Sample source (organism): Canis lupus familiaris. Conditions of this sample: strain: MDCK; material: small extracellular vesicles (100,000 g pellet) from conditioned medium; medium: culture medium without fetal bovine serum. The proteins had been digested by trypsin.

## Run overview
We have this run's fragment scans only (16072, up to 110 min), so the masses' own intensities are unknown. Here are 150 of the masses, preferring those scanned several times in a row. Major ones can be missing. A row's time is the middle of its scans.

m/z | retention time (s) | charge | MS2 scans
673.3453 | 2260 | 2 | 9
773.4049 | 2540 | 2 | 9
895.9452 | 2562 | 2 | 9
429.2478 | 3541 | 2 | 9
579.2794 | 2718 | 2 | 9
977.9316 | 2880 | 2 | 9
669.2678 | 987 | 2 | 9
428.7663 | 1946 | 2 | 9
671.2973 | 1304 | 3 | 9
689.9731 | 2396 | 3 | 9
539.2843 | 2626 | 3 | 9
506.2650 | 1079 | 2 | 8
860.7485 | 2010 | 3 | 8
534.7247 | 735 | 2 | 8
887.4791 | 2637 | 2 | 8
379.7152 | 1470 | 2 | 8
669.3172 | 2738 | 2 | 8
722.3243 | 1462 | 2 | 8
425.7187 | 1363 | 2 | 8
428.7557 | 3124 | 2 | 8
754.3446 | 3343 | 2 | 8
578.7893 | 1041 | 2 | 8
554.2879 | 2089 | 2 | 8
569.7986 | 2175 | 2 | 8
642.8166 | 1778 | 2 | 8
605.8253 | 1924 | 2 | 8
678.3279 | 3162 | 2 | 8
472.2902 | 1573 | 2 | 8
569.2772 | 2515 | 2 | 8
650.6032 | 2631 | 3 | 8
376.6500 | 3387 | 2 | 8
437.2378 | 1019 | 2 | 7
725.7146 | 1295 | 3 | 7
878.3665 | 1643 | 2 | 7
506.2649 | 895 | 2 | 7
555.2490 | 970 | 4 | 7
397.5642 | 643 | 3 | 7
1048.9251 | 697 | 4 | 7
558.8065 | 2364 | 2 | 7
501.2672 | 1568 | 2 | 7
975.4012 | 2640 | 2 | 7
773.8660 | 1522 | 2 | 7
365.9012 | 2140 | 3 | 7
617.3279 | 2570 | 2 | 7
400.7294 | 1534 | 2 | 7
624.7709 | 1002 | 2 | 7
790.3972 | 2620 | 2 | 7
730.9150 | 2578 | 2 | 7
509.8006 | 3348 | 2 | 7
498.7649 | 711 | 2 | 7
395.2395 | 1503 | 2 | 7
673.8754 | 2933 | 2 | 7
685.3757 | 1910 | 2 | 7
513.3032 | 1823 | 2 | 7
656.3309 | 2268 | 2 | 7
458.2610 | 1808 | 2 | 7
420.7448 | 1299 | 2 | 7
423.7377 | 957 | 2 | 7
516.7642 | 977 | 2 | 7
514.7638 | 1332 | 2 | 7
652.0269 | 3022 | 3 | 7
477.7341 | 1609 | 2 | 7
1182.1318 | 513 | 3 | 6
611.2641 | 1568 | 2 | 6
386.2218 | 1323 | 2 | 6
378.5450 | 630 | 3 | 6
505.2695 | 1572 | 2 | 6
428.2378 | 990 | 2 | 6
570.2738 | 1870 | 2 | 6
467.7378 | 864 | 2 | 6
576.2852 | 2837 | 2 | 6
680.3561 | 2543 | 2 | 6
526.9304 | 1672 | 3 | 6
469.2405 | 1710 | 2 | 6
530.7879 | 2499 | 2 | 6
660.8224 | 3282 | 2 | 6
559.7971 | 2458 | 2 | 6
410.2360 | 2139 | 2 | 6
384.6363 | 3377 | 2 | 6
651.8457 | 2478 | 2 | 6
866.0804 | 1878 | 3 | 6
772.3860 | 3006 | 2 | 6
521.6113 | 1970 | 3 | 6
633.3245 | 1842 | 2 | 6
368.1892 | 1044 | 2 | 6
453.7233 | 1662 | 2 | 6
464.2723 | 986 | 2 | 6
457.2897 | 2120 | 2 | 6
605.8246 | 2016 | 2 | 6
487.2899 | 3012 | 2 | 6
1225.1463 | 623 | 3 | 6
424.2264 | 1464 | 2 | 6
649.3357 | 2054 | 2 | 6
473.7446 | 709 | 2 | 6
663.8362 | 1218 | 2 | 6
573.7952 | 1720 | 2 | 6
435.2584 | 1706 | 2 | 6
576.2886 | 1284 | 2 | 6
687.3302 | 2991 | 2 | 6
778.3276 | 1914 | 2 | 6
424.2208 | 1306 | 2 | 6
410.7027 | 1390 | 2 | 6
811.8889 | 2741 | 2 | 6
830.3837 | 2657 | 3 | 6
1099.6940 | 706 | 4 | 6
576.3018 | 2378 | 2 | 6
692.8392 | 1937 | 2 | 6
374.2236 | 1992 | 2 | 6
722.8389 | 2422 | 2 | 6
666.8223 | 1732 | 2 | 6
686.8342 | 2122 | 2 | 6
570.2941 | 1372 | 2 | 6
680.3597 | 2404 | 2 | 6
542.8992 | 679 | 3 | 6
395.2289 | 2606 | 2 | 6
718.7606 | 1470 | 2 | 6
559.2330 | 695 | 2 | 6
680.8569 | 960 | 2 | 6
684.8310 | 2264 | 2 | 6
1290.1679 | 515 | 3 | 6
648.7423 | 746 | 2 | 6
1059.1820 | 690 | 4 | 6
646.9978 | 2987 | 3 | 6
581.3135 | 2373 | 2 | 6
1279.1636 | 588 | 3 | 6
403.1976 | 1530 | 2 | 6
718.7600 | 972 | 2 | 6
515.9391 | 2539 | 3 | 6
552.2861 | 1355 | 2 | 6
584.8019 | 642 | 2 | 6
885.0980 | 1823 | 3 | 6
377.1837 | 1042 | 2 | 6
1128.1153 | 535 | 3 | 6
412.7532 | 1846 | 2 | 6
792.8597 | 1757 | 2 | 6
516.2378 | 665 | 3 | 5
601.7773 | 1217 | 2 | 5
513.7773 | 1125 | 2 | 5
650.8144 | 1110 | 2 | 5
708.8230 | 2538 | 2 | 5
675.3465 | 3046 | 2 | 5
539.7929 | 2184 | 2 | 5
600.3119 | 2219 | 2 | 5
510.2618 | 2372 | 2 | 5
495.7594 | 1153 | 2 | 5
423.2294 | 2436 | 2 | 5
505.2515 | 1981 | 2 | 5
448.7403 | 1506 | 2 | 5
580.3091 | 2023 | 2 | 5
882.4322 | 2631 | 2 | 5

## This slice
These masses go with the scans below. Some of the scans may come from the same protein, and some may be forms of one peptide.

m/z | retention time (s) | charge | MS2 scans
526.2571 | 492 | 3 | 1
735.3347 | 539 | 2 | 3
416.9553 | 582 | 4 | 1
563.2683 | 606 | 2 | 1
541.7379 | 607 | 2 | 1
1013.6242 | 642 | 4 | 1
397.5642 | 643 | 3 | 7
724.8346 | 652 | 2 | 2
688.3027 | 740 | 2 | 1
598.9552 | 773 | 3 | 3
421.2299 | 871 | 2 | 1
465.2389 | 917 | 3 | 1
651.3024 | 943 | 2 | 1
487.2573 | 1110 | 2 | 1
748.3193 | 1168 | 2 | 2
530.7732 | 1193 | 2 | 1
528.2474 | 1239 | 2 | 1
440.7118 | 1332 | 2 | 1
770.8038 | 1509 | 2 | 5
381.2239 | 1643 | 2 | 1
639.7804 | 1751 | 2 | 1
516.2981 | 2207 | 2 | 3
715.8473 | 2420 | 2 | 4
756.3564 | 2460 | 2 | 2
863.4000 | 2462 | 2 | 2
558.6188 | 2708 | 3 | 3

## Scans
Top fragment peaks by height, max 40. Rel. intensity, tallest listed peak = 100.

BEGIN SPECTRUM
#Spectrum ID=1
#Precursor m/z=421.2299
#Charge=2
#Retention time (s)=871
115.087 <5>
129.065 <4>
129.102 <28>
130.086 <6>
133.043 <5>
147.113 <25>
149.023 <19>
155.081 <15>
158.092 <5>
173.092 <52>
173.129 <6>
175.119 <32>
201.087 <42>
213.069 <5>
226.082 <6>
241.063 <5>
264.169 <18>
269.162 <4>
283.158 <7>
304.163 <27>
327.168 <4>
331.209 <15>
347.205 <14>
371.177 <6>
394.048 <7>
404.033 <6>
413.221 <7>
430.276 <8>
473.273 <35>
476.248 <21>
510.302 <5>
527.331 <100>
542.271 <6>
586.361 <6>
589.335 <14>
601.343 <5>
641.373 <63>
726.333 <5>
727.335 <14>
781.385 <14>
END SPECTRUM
Assigned peaks:
- 158.092: y1-NH3
- 173.092: a2
- 175.119: y1
- 201.087: b2
- 264.169: y5++
- 331.209: y3
- 430.276: y4
- 510.302: y5-NH3
- 527.331: y5
- 641.373: y6
ID: AENPVGVR
Confidence in the match: 99%
Protein: WD repeat and SOCS box-containing protein 2 (VSIG10, A0A8P0P1L4)

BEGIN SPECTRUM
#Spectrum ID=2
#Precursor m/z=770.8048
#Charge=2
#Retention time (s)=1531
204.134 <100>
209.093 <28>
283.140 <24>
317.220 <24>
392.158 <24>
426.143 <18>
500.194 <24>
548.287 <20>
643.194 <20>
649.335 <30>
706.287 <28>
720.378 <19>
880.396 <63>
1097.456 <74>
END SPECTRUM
Assigned peaks:
- 204.134: y2
- 209.093: b2-H2O
- 317.220: y3
- 426.143: b4-H2O
- 548.287: y5
- 643.194: b6-H2O
- 649.335: y6
- 706.287: y13++
- 720.378: y7
- 880.396: y8
- 1097.456: y10
ID: EPGC[+57.0215]GC[+57.0215]C[+57.0215]ATC[+57.0215]ALGK
Confidence in the match: 99%
Protein: Insulin-like growth factor-binding protein 4 (RAPGEFL1, A0A8C0NGH5)

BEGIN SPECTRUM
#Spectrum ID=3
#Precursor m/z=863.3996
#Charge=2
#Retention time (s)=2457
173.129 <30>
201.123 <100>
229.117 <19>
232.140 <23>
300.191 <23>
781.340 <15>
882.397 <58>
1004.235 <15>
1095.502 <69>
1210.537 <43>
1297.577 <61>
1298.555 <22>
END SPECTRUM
Assigned peaks:
- 173.129: a2
- 201.123: b2
- 229.117: int VE
- 232.140: y2
- 300.191: b3
- 781.340: y6
- 882.397: y7
- 1095.502: y10
- 1210.537: y11
- 1297.577: y12
ID: SLVESDGGVTEQYEGR
Confidence in the match: 99%
Protein: Polymeric immunoglobulin receptor (PIGR, A0A8C0NZ07)

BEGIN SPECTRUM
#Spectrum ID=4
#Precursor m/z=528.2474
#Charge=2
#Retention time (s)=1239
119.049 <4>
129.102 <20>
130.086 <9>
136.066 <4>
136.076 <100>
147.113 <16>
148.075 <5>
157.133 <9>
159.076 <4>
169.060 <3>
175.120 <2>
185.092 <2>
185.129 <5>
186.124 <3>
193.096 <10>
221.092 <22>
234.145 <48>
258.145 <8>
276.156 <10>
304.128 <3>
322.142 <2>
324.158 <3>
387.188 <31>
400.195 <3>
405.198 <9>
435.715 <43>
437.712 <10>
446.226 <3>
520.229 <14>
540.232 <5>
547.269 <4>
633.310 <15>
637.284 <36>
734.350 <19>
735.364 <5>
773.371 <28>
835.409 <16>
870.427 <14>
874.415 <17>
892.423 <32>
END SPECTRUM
Assigned peaks:
- 129.102: y1-H2O
- 130.086: y1-NH3
- 136.076: imm Y
- 147.113: y1
- 159.076: int GT
- 193.096: a2
- 221.092: b2
- 258.145: y2-H2O
- 276.156: y2
- 304.128: b3-H2O
- 322.142: b3
- 387.188: y3-H2O
- 405.198: y3
- 437.712: y8-H2O++
- 520.229: y4
- 633.310: y5
- 734.350: y6
- 835.409: y7
- 874.415: y8-H2O
- 892.423: y8
ID: YGTTLDEEK
Confidence in the match: 98%
Protein: Teneurin-4 (TENM4, A0A8C0S9E6)

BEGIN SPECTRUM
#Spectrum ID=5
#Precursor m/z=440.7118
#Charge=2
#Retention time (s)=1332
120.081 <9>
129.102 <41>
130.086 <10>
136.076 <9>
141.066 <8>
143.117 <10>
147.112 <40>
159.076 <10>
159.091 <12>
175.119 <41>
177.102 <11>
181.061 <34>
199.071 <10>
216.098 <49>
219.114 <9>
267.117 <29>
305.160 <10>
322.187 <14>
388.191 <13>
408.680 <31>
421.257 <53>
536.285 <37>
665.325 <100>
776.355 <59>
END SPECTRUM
Assigned peaks:
- 120.081: imm F
- 175.119: y1
- 199.071: b2-NH3
- 216.098: b2
- 305.160: y2-NH3
- 322.187: y2
- 388.191: y6-H2O++
- 421.257: y3
- 536.285: y4
- 665.325: y5
- 776.355: y6-NH3
ID: SQEDVFR
Confidence in the match: 99%
Protein: Kinesin-like protein (KIF12, A0A8I3NDV9)

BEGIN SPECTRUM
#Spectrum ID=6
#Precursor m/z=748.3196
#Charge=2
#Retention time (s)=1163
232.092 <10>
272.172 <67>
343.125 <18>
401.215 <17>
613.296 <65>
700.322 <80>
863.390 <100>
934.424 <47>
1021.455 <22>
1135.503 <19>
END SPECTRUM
Assigned peaks:
- 232.092: b3
- 272.172: y2
- 343.125: b4-H2O
- 401.215: y3
- 613.296: y5
- 700.322: y6
- 863.390: y7
- 934.424: y8
- 1021.455: y9
- 1135.503: y10
ID: SGSENSAYSPDEPR
Confidence in the match: 99%
Protein: Immunoglobulin superfamily member 5 (IGSF5, A0A8C0TPQ2)

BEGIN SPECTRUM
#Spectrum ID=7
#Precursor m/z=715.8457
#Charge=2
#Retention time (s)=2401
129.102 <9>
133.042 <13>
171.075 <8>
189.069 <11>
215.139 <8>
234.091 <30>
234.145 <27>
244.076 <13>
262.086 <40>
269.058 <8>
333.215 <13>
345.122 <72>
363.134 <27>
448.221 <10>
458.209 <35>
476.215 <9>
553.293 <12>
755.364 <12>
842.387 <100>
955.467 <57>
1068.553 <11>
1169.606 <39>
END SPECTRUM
Assigned peaks:
- 129.102: y1-H2O
- 133.042: a1
- 215.139: int TL
- 234.091: a2
- 234.145: y2
- 244.076: b2-H2O
- 262.086: b2
- 333.215: y3
- 345.122: b3-H2O
- 363.134: b3
- 448.221: a4
- 458.209: b4-H2O
- 476.215: b4
- 553.293: y5
- 755.364: y7
- 842.387: y8
- 955.467: y9
- 1068.553: y10
- 1169.606: y11
ID: C[+57.0215]TTLISSDGYVSK
Confidence in the match: 99%
Protein: Polymeric immunoglobulin receptor (PIGR, A0A8C0NZ07)

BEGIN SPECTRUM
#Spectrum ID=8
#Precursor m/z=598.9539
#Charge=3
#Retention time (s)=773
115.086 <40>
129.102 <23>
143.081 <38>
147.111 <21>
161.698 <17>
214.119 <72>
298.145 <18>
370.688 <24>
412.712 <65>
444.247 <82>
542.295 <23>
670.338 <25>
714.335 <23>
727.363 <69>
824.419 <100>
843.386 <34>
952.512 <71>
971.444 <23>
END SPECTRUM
Assigned peaks:
- 115.086: int AA-CO
- 129.102: y1-H2O
- 143.081: int AA
- 147.111: y1
- 214.119: int AAA
- 412.712: y8++
- 444.247: y4
- 542.295: b6
- 670.338: y6
- 714.335: b8
- 727.363: y7
- 824.419: y8
- 843.386: b9
- 971.444: b10
ID: KAAAAEDGEQPGPEPEAK
Confidence in the match: 90%
Protein: DNA-(apurinic or apyrimidinic site) endonuclease (APEX1, A0A8I3PLA3)

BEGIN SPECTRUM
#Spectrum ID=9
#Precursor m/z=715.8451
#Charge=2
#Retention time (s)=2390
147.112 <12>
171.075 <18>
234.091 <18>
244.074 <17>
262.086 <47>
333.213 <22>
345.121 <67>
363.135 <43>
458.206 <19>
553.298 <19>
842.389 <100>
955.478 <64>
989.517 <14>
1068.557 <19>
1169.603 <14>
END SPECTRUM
Same precursor as scan 7 and at about the same time. The peaks in common include scan 7's b2, b3, y3, y5, y8, y9, y10 and y11.
Assigned peaks:
- 147.112: y1
- 234.091: a2
- 244.074: b2-H2O
- 262.086: b2
- 333.213: y3
- 345.121: b3-H2O
- 363.135: b3
- 458.206: b4-H2O
- 553.298: y5
- 842.389: y8
- 955.478: y9
- 1068.557: y10
- 1169.603: y11
ID: C[+57.0215]TTLISSDGYVSK
Confidence in the match: 99%
Protein: Polymeric immunoglobulin receptor (PIGR, A0A8C0NZ07)

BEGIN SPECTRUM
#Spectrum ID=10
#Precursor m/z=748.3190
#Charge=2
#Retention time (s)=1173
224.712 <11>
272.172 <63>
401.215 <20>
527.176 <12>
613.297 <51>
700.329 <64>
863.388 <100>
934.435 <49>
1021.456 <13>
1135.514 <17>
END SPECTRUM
The same precursor as scan 6 and at about the same time. Recurring here: scan 6's y2, y3, y5, y6, y7, y8, y9 and y10.
Assigned peaks:
- 272.172: y2
- 401.215: y3
- 613.297: y5
- 700.329: y6
- 863.388: y7
- 934.435: y8
- 1021.456: y9
- 1135.514: y10
ID: SGSENSAYSPDEPR
Confidence in the match: 99%
Protein: Immunoglobulin superfamily member 5 (IGSF5, A0A8C0TPQ2)

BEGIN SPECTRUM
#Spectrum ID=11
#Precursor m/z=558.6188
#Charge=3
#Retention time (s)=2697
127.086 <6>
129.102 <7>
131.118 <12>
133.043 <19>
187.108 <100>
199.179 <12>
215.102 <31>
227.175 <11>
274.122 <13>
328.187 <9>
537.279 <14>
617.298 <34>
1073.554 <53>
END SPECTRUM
Assigned peaks:
- 129.102: y1-H2O
- 133.043: imm C(cam)
- 187.108: a2
- 199.179: int II-CO
- 215.102: b2
- 227.175: int II
- 274.122: int IC[+57.0215]
- 328.187: b3
- 537.279: y10++
- 617.298: y11++
- 1073.554: y10
ID: DVIIC[+57.0215]PDASLEDAKK
Confidence in the match: 90%
Protein: Parkinson disease protein 7 homolog (PARK7, A0A8C0MN34)

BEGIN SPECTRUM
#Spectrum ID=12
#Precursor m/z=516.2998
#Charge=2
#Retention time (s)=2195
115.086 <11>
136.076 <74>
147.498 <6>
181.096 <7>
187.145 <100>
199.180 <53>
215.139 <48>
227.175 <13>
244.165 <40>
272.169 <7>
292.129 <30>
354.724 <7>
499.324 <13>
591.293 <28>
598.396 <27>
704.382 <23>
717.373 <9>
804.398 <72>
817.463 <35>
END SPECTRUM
Assigned peaks: none made
ID: no reliable match

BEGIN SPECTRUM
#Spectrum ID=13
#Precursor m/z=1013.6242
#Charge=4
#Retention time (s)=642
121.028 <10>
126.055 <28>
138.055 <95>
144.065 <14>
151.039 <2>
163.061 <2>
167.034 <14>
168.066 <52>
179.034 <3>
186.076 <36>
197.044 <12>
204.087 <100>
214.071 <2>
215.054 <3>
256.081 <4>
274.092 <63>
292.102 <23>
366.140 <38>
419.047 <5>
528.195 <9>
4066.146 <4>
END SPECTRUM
Assigned peaks: none made
ID: unidentified

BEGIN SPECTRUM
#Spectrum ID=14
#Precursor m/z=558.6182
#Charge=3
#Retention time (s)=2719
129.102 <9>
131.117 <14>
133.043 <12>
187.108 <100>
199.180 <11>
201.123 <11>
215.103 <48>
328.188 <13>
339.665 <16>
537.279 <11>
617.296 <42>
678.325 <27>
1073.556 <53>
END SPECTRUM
The same precursor as scan 11 and at about the same time. Shared peaks include that scan's b2, b3, y10, y10++ and y11++.
Assigned peaks:
- 129.102: y1-H2O
- 133.043: imm C(cam)
- 187.108: a2
- 201.123: int SL
- 215.103: b2
- 328.188: b3
- 537.279: y10++
- 617.296: y11++
- 1073.556: y10
ID: DVIIC[+57.0215]PDASLEDAKK
Confidence in the match: 90%
Protein: Parkinson disease protein 7 homolog (PARK7, A0A8C0MN34)

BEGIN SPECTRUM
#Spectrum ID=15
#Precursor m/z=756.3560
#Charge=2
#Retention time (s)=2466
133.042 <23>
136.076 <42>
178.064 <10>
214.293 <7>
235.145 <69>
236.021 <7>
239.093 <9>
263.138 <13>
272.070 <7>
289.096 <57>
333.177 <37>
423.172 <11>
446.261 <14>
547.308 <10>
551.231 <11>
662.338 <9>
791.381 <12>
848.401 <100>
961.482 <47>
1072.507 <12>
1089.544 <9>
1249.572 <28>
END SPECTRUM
Assigned peaks:
- 133.042: imm C(cam)
- 136.076: imm Y
- 235.145: a2
- 263.138: b2
- 289.096: int C[+57.0215]Q
- 333.177: y3
- 423.172: b3
- 446.261: y4
- 547.308: y5
- 551.231: b4
- 662.338: y6
- 791.381: y7
- 848.401: y8
- 961.482: y9
- 1072.507: y10-NH3
- 1089.544: y10
- 1249.572: y11
ID: YVC[+57.0215]QIGEDTIGEK
Confidence in the match: 99%
Protein: Polymeric immunoglobulin receptor (PIGR, A0A8C0NZ07)

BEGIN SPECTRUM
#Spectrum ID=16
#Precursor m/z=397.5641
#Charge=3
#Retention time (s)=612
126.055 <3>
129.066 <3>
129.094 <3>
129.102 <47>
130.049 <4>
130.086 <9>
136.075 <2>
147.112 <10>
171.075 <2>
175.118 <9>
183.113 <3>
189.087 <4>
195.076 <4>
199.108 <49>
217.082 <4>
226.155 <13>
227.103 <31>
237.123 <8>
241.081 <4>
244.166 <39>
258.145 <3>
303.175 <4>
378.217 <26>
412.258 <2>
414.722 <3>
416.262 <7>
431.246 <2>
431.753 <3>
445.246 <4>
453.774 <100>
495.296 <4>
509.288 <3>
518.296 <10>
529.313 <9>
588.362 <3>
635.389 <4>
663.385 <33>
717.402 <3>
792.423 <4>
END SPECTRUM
Assigned peaks: none made
ID: no peptide assigned

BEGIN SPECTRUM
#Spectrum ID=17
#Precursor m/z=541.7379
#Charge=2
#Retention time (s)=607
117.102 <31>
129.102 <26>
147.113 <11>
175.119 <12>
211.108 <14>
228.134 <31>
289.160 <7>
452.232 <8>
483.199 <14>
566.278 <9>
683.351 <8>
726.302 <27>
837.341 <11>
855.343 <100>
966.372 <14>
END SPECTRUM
Assigned peaks:
- 175.119: y1
- 211.108: b2-NH3
- 228.134: b2
- 289.160: y2
- 452.232: y3
- 483.199: y7-H2O++
- 566.278: y4
- 726.302: y5
- 837.341: y6-H2O
- 855.343: y6
- 966.372: y7-NH3
ID: VQEC[+57.0215]NYNR
Confidence in the match: 99%
Protein: Plakophilin 4 (PKP4, A0A8P0TC61)

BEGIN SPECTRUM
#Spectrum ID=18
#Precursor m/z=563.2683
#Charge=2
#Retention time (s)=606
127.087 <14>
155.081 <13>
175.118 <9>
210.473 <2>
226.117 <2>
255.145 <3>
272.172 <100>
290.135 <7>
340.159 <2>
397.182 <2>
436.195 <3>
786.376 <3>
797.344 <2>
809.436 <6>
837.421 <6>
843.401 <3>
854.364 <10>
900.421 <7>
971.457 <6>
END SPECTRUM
Assigned peaks:
- 127.087: a2
- 155.081: b2
- 175.118: y1
- 226.117: b3
- 255.145: y2-NH3
- 272.172: y2
- 340.159: b5
- 397.182: b6
- 436.195: b7-H2O
- 786.376: y8
- 843.401: y9
- 854.364: b11
- 900.421: y10
- 971.457: y11
ID: GPAGGGGPTSDPR
Confidence in the match: 99%
Protein: Inverted formin 2 (A0A8C0MC85)

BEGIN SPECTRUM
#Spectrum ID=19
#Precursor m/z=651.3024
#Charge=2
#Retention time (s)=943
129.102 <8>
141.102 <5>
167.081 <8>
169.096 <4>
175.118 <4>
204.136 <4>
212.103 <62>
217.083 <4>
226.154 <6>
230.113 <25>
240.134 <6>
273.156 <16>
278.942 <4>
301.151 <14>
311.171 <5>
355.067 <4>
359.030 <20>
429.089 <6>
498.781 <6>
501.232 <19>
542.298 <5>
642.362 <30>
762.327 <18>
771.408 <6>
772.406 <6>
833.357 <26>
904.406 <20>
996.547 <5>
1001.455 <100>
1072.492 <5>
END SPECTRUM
Assigned peaks:
- 141.102: int AP-CO
- 169.096: int AP
- 175.118: y1
- 212.103: b3-H2O
- 230.113: b3
- 240.134: int AAP
- 273.156: a4
- 301.151: b4
- 311.171: int AAPA
- 501.232: y9++
- 762.327: y6
- 833.357: y7
- 904.406: y8
- 1001.455: y9
- 1072.492: y10
ID: ASAAPAAAEEEER
Confidence in the match: 99%
Protein: Solute carrier family 7 member 5 (SLC7A5, A0A8P0PAU9)

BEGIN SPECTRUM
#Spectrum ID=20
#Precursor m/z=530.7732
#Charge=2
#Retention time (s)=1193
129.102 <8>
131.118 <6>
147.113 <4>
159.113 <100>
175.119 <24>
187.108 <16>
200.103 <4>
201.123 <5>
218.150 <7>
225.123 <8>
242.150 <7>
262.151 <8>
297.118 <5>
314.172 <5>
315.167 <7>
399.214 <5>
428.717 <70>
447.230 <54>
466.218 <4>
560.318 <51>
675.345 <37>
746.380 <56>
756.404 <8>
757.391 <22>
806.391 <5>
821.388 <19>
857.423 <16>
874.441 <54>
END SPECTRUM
Assigned peaks:
- 159.113: a2
- 175.119: y1
- 187.108: b2
- 200.103: int QA
- 262.151: y2
- 315.167: b3
- 428.717: y8-H2O++
- 447.230: y4
- 560.318: y5
- 675.345: y6
- 746.380: y7
- 857.423: y8-NH3
- 874.441: y8
ID: SVQADLGQSR
Confidence in the match: 99%
Protein: Inverted formin 2 (A0A8C0MC85)

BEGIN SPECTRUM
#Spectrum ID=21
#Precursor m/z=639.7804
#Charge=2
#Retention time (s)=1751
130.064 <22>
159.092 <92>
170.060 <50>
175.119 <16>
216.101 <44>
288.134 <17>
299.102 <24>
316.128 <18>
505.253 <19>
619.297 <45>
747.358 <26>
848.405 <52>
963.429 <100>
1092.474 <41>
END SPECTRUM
Assigned peaks:
- 159.092: imm W
- 175.119: y1
- 288.134: a2
- 316.128: b2
- 505.253: y4
- 619.297: y5
- 747.358: y6
- 848.405: y7
- 963.429: y8
- 1092.474: y9
ID: WEDTQNGLC[+57.0215]R
Confidence in the match: 99%
Protein: Polymeric immunoglobulin receptor (PIGR, A0A8C0NZ07)

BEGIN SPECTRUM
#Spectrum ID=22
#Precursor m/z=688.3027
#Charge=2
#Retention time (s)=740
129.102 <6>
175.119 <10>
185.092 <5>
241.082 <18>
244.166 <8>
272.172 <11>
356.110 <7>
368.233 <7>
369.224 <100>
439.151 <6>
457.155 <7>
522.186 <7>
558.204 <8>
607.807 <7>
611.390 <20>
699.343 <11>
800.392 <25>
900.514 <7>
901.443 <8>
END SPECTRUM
Assigned peaks:
- 175.119: y1
- 241.082: b2-H2O
- 272.172: y2
- 356.110: b3-H2O
- 369.224: y3
- 457.155: b4-H2O
- 558.204: b5-H2O
- 699.343: y7
- 800.392: y8
- 901.443: y9
ID: EEDTTTGTGDPPR
Confidence in the match: 99%
Protein: Ubiquitin carboxyl-terminal hydrolase (USP5, A0A8C0P3K1)

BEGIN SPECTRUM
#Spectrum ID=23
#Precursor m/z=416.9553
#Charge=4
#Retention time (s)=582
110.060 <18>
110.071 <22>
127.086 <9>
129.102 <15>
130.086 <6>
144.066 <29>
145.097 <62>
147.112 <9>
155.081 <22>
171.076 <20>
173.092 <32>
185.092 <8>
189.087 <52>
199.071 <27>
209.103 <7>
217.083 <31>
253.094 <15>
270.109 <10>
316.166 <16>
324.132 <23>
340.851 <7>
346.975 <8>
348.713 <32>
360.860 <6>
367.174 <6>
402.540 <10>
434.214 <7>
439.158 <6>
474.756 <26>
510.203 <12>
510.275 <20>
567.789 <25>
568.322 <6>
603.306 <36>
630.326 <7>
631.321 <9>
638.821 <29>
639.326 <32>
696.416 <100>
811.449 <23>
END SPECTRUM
Assigned peaks: none made
ID: not identified

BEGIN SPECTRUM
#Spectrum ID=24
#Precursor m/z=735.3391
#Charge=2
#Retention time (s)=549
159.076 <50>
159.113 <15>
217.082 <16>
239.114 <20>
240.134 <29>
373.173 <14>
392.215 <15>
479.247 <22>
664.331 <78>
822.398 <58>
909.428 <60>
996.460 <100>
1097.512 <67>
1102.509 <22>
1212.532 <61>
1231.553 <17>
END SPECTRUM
Assigned peaks:
- 159.076: b2
- 217.082: int DT
- 240.134: b3-H2O
- 373.173: b4
- 392.215: y4
- 479.247: y5
- 664.331: y7
- 822.398: y9
- 909.428: y10
- 996.460: y11
- 1097.512: y12
- 1212.532: y13
ID: ASVDTSSSAGQSGTSK
Confidence in the match: 99%
Protein: Polymeric immunoglobulin receptor (PIGR, A0A8C0NZ07)

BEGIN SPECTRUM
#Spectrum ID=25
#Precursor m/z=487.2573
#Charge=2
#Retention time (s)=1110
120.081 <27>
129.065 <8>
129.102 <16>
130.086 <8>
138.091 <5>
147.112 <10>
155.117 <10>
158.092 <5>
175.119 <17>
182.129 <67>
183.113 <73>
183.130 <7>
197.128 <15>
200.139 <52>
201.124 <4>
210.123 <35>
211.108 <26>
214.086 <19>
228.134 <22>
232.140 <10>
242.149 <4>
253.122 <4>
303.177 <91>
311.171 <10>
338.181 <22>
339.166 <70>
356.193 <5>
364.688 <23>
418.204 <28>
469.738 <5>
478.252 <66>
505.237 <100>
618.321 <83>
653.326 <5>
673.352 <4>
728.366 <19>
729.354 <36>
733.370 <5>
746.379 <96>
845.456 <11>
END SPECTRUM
Assigned peaks:
- 129.065: int AG
- 158.092: y1-NH3
- 175.119: y1
- 183.113: int LS-H2O
- 200.139: a2
- 201.124: int LS
- 210.123: b2-H2O
- 211.108: b2-NH3
- 228.134: b2
- 232.140: y2
- 242.149: int QL
- 253.122: y5++
- 303.177: y3
- 338.181: b3-H2O
- 339.166: b3-NH3
- 356.193: b3
- 364.688: y7-H2O++
- 418.204: y4
- 478.252: p-H2O++
- 505.237: y5
- 618.321: y6
- 653.326: b6-H2O
- 728.366: y7-H2O
- 729.354: y7-NH3
- 746.379: y7
- 845.456: y8
ID: QVQLSDAGR
Confidence in the match: 99%
Protein: Polymeric immunoglobulin receptor (PIGR, A0A8C0NZ07)

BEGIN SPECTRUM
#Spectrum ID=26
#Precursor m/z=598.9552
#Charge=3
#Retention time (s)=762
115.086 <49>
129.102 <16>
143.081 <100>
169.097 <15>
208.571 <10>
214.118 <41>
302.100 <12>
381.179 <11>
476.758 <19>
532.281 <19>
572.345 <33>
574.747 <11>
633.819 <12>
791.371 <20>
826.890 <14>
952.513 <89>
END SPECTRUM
Assigned peaks:
- 115.086: a2
- 129.102: y1-H2O
- 143.081: b2
- 214.118: b3
- 302.100: int EDG
- 381.179: int PGPE
- 476.758: y9++
- 572.345: y5
- 633.819: y12++
- 791.371: y15++
- 826.890: y16++
- 952.513: y9
ID: AAAAEDGEQPGPEPEAKK
Confidence in the match: 90%
Protein: DNA-(apurinic or apyrimidinic site) endonuclease (APEX1, A0A8I3PLA3)

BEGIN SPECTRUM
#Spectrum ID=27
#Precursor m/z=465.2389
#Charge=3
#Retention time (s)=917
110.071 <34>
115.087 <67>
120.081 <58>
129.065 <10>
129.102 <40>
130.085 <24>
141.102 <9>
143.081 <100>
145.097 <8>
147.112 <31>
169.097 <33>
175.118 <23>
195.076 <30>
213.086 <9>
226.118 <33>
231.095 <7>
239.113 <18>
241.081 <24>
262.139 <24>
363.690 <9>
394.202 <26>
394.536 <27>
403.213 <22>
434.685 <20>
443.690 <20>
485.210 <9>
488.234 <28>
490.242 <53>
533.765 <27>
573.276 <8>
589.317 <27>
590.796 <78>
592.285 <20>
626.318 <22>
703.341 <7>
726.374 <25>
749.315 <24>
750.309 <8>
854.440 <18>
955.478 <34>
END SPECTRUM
Assigned peaks:
- 110.071: imm H
- 115.087: a2
- 141.102: int AP-CO
- 143.081: b2
- 169.097: int AP
- 175.118: y1
- 226.118: int PQ
- 363.690: y6++
- 394.202: b8-H2O++
- 403.213: y3
- 490.242: y4
- 533.765: y9-NH3++
- 589.317: y5
- 590.796: y10++
- 592.285: int PQTQH
- 626.318: y11++
- 726.374: y6
- 854.440: y7
- 955.478: y8
ID: AAAPQTQHVSPMR
Confidence in the match: 99%
Protein: Elongation factor 1-delta (EEF1D, A0A8P0TG83)

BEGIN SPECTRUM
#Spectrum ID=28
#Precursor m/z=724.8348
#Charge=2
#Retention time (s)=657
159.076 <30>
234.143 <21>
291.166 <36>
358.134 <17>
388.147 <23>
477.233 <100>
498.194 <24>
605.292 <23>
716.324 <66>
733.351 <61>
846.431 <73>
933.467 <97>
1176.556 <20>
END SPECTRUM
Assigned peaks:
- 159.076: b2
- 234.143: y2
- 291.166: y3
- 388.147: b5
- 477.233: y5
- 498.194: b6-H2O
- 605.292: y6
- 716.324: b8
- 733.351: y7
- 846.431: y8
- 933.467: y9
- 1176.556: y11
ID: TGGGDQSLQQGEGSK
Confidence in the match: 99%
Protein: Signal recognition particle 19 kDa protein (SRP19, J9PAS6)

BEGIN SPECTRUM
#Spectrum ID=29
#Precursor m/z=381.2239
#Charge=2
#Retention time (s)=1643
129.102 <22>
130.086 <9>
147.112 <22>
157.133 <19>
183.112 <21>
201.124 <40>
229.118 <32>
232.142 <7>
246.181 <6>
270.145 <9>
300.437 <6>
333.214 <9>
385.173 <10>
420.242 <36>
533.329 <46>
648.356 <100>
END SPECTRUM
Assigned peaks:
- 129.102: y1-H2O
- 130.086: y1-NH3
- 147.112: y1
- 201.124: a2
- 229.118: b2
- 246.181: y2
- 333.214: y3
- 420.242: y4
- 533.329: y5
- 648.356: y6
ID: IDISSVK
Confidence in the match: 98%
Protein: 60S ribosomal protein L6 (LOC100856299, A0A8C0PVB3)

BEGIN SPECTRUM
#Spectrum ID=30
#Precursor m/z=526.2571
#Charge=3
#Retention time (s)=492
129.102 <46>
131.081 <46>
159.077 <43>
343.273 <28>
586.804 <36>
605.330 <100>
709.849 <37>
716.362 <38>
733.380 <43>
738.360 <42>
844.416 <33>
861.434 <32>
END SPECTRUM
Relative to scan 28, the neutral mass is about 128.09 Da heavier. Shared peaks include scan 28's b2. Moved by the same mass: scan 28's y5 to 605.330 (y6 here), y6 to 733.380 (y7 here), y7 to 861.434 (y8 here).
Assigned peaks:
- 129.102: y1-H2O
- 131.081: a2
- 159.077: b2
- 586.804: y11-NH3++
- 605.330: y6
- 709.849: y14++
- 716.362: y7-NH3
- 733.380: y7
- 738.360: y15++
- 844.416: y8-NH3
- 861.434: y8
ID: TGGGDQSLQQGEGSKK
Confidence in the match: 90%
Protein: Signal recognition particle 19 kDa protein (SRP19, J9PAS6)

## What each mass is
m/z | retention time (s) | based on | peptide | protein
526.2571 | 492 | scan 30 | TGGGDQSLQQGEGSKK | SRP19
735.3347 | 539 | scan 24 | ASVDTSSSAGQSGTSK | PIGR
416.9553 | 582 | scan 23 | unknown | -
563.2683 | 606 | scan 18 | GPAGGGGPTSDPR | Inverted formin 2 (A0A8C0MC85)
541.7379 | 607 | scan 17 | VQEC[+57.0215]NYNR | PKP4
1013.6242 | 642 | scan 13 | unknown | -
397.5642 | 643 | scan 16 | unknown | -
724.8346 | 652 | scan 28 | TGGGDQSLQQGEGSK | SRP19
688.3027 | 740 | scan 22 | EEDTTTGTGDPPR | USP5
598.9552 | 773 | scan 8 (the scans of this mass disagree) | KAAAAEDGEQPGPEPEAK | APEX1
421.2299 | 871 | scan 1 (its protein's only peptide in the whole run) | AENPVGVR | VSIG10 (rests on one peptide)
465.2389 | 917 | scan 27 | AAAPQTQHVSPMR | EEF1D
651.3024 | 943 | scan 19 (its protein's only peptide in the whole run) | ASAAPAAAEEEER | SLC7A5 (rests on one peptide)
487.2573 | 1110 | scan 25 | QVQLSDAGR | PIGR
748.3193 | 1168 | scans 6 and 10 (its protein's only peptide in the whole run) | SGSENSAYSPDEPR | IGSF5 (rests on one peptide)
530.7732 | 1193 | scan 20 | SVQADLGQSR | Inverted formin 2 (A0A8C0MC85)
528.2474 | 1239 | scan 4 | YGTTLDEEK | TENM4
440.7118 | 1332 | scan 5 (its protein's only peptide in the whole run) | SQEDVFR | KIF12 (rests on one peptide)
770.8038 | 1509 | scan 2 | EPGC[+57.0215]GC[+57.0215]C[+57.0215]ATC[+57.0215]ALGK | RAPGEFL1
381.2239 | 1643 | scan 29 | IDISSVK | 60S ribosomal protein L6 (A0A8C0PVB3)
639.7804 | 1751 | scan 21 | WEDTQNGLC[+57.0215]R | PIGR
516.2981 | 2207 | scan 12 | unknown | -
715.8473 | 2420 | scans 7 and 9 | C[+57.0215]TTLISSDGYVSK | PIGR
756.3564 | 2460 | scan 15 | YVC[+57.0215]QIGEDTIGEK | PIGR
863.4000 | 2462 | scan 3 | SLVESDGGVTEQYEGR | PIGR
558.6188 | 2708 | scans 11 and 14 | DVIIC[+57.0215]PDASLEDAKK | PARK7

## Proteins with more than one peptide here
- Scans 3, 7, 9, 15, 21, 24 and 25: 6 peptides of Polymeric immunoglobulin receptor (PIGR, A0A8C0NZ07). These scans cover residues 64-76, 209-230, 386-411 and 618-633 of its 762 residues.
- Scans 8 and 26: 2 peptides of DNA-(apurinic or apyrimidinic site) endonuclease (APEX1, A0A8I3PLA3). These scans cover residues 387-405 of its 698 residues.
- Scans 18 and 20: 2 peptides of Inverted formin 2 (A0A8C0MC85). These scans cover residues 391-400 and 1066-1078 of its 1281 residues.
- Scans 28 and 30: 2 peptides of Signal recognition particle 19 kDa protein (SRP19, J9PAS6). These scans cover residues 122-137 of its 144 residues.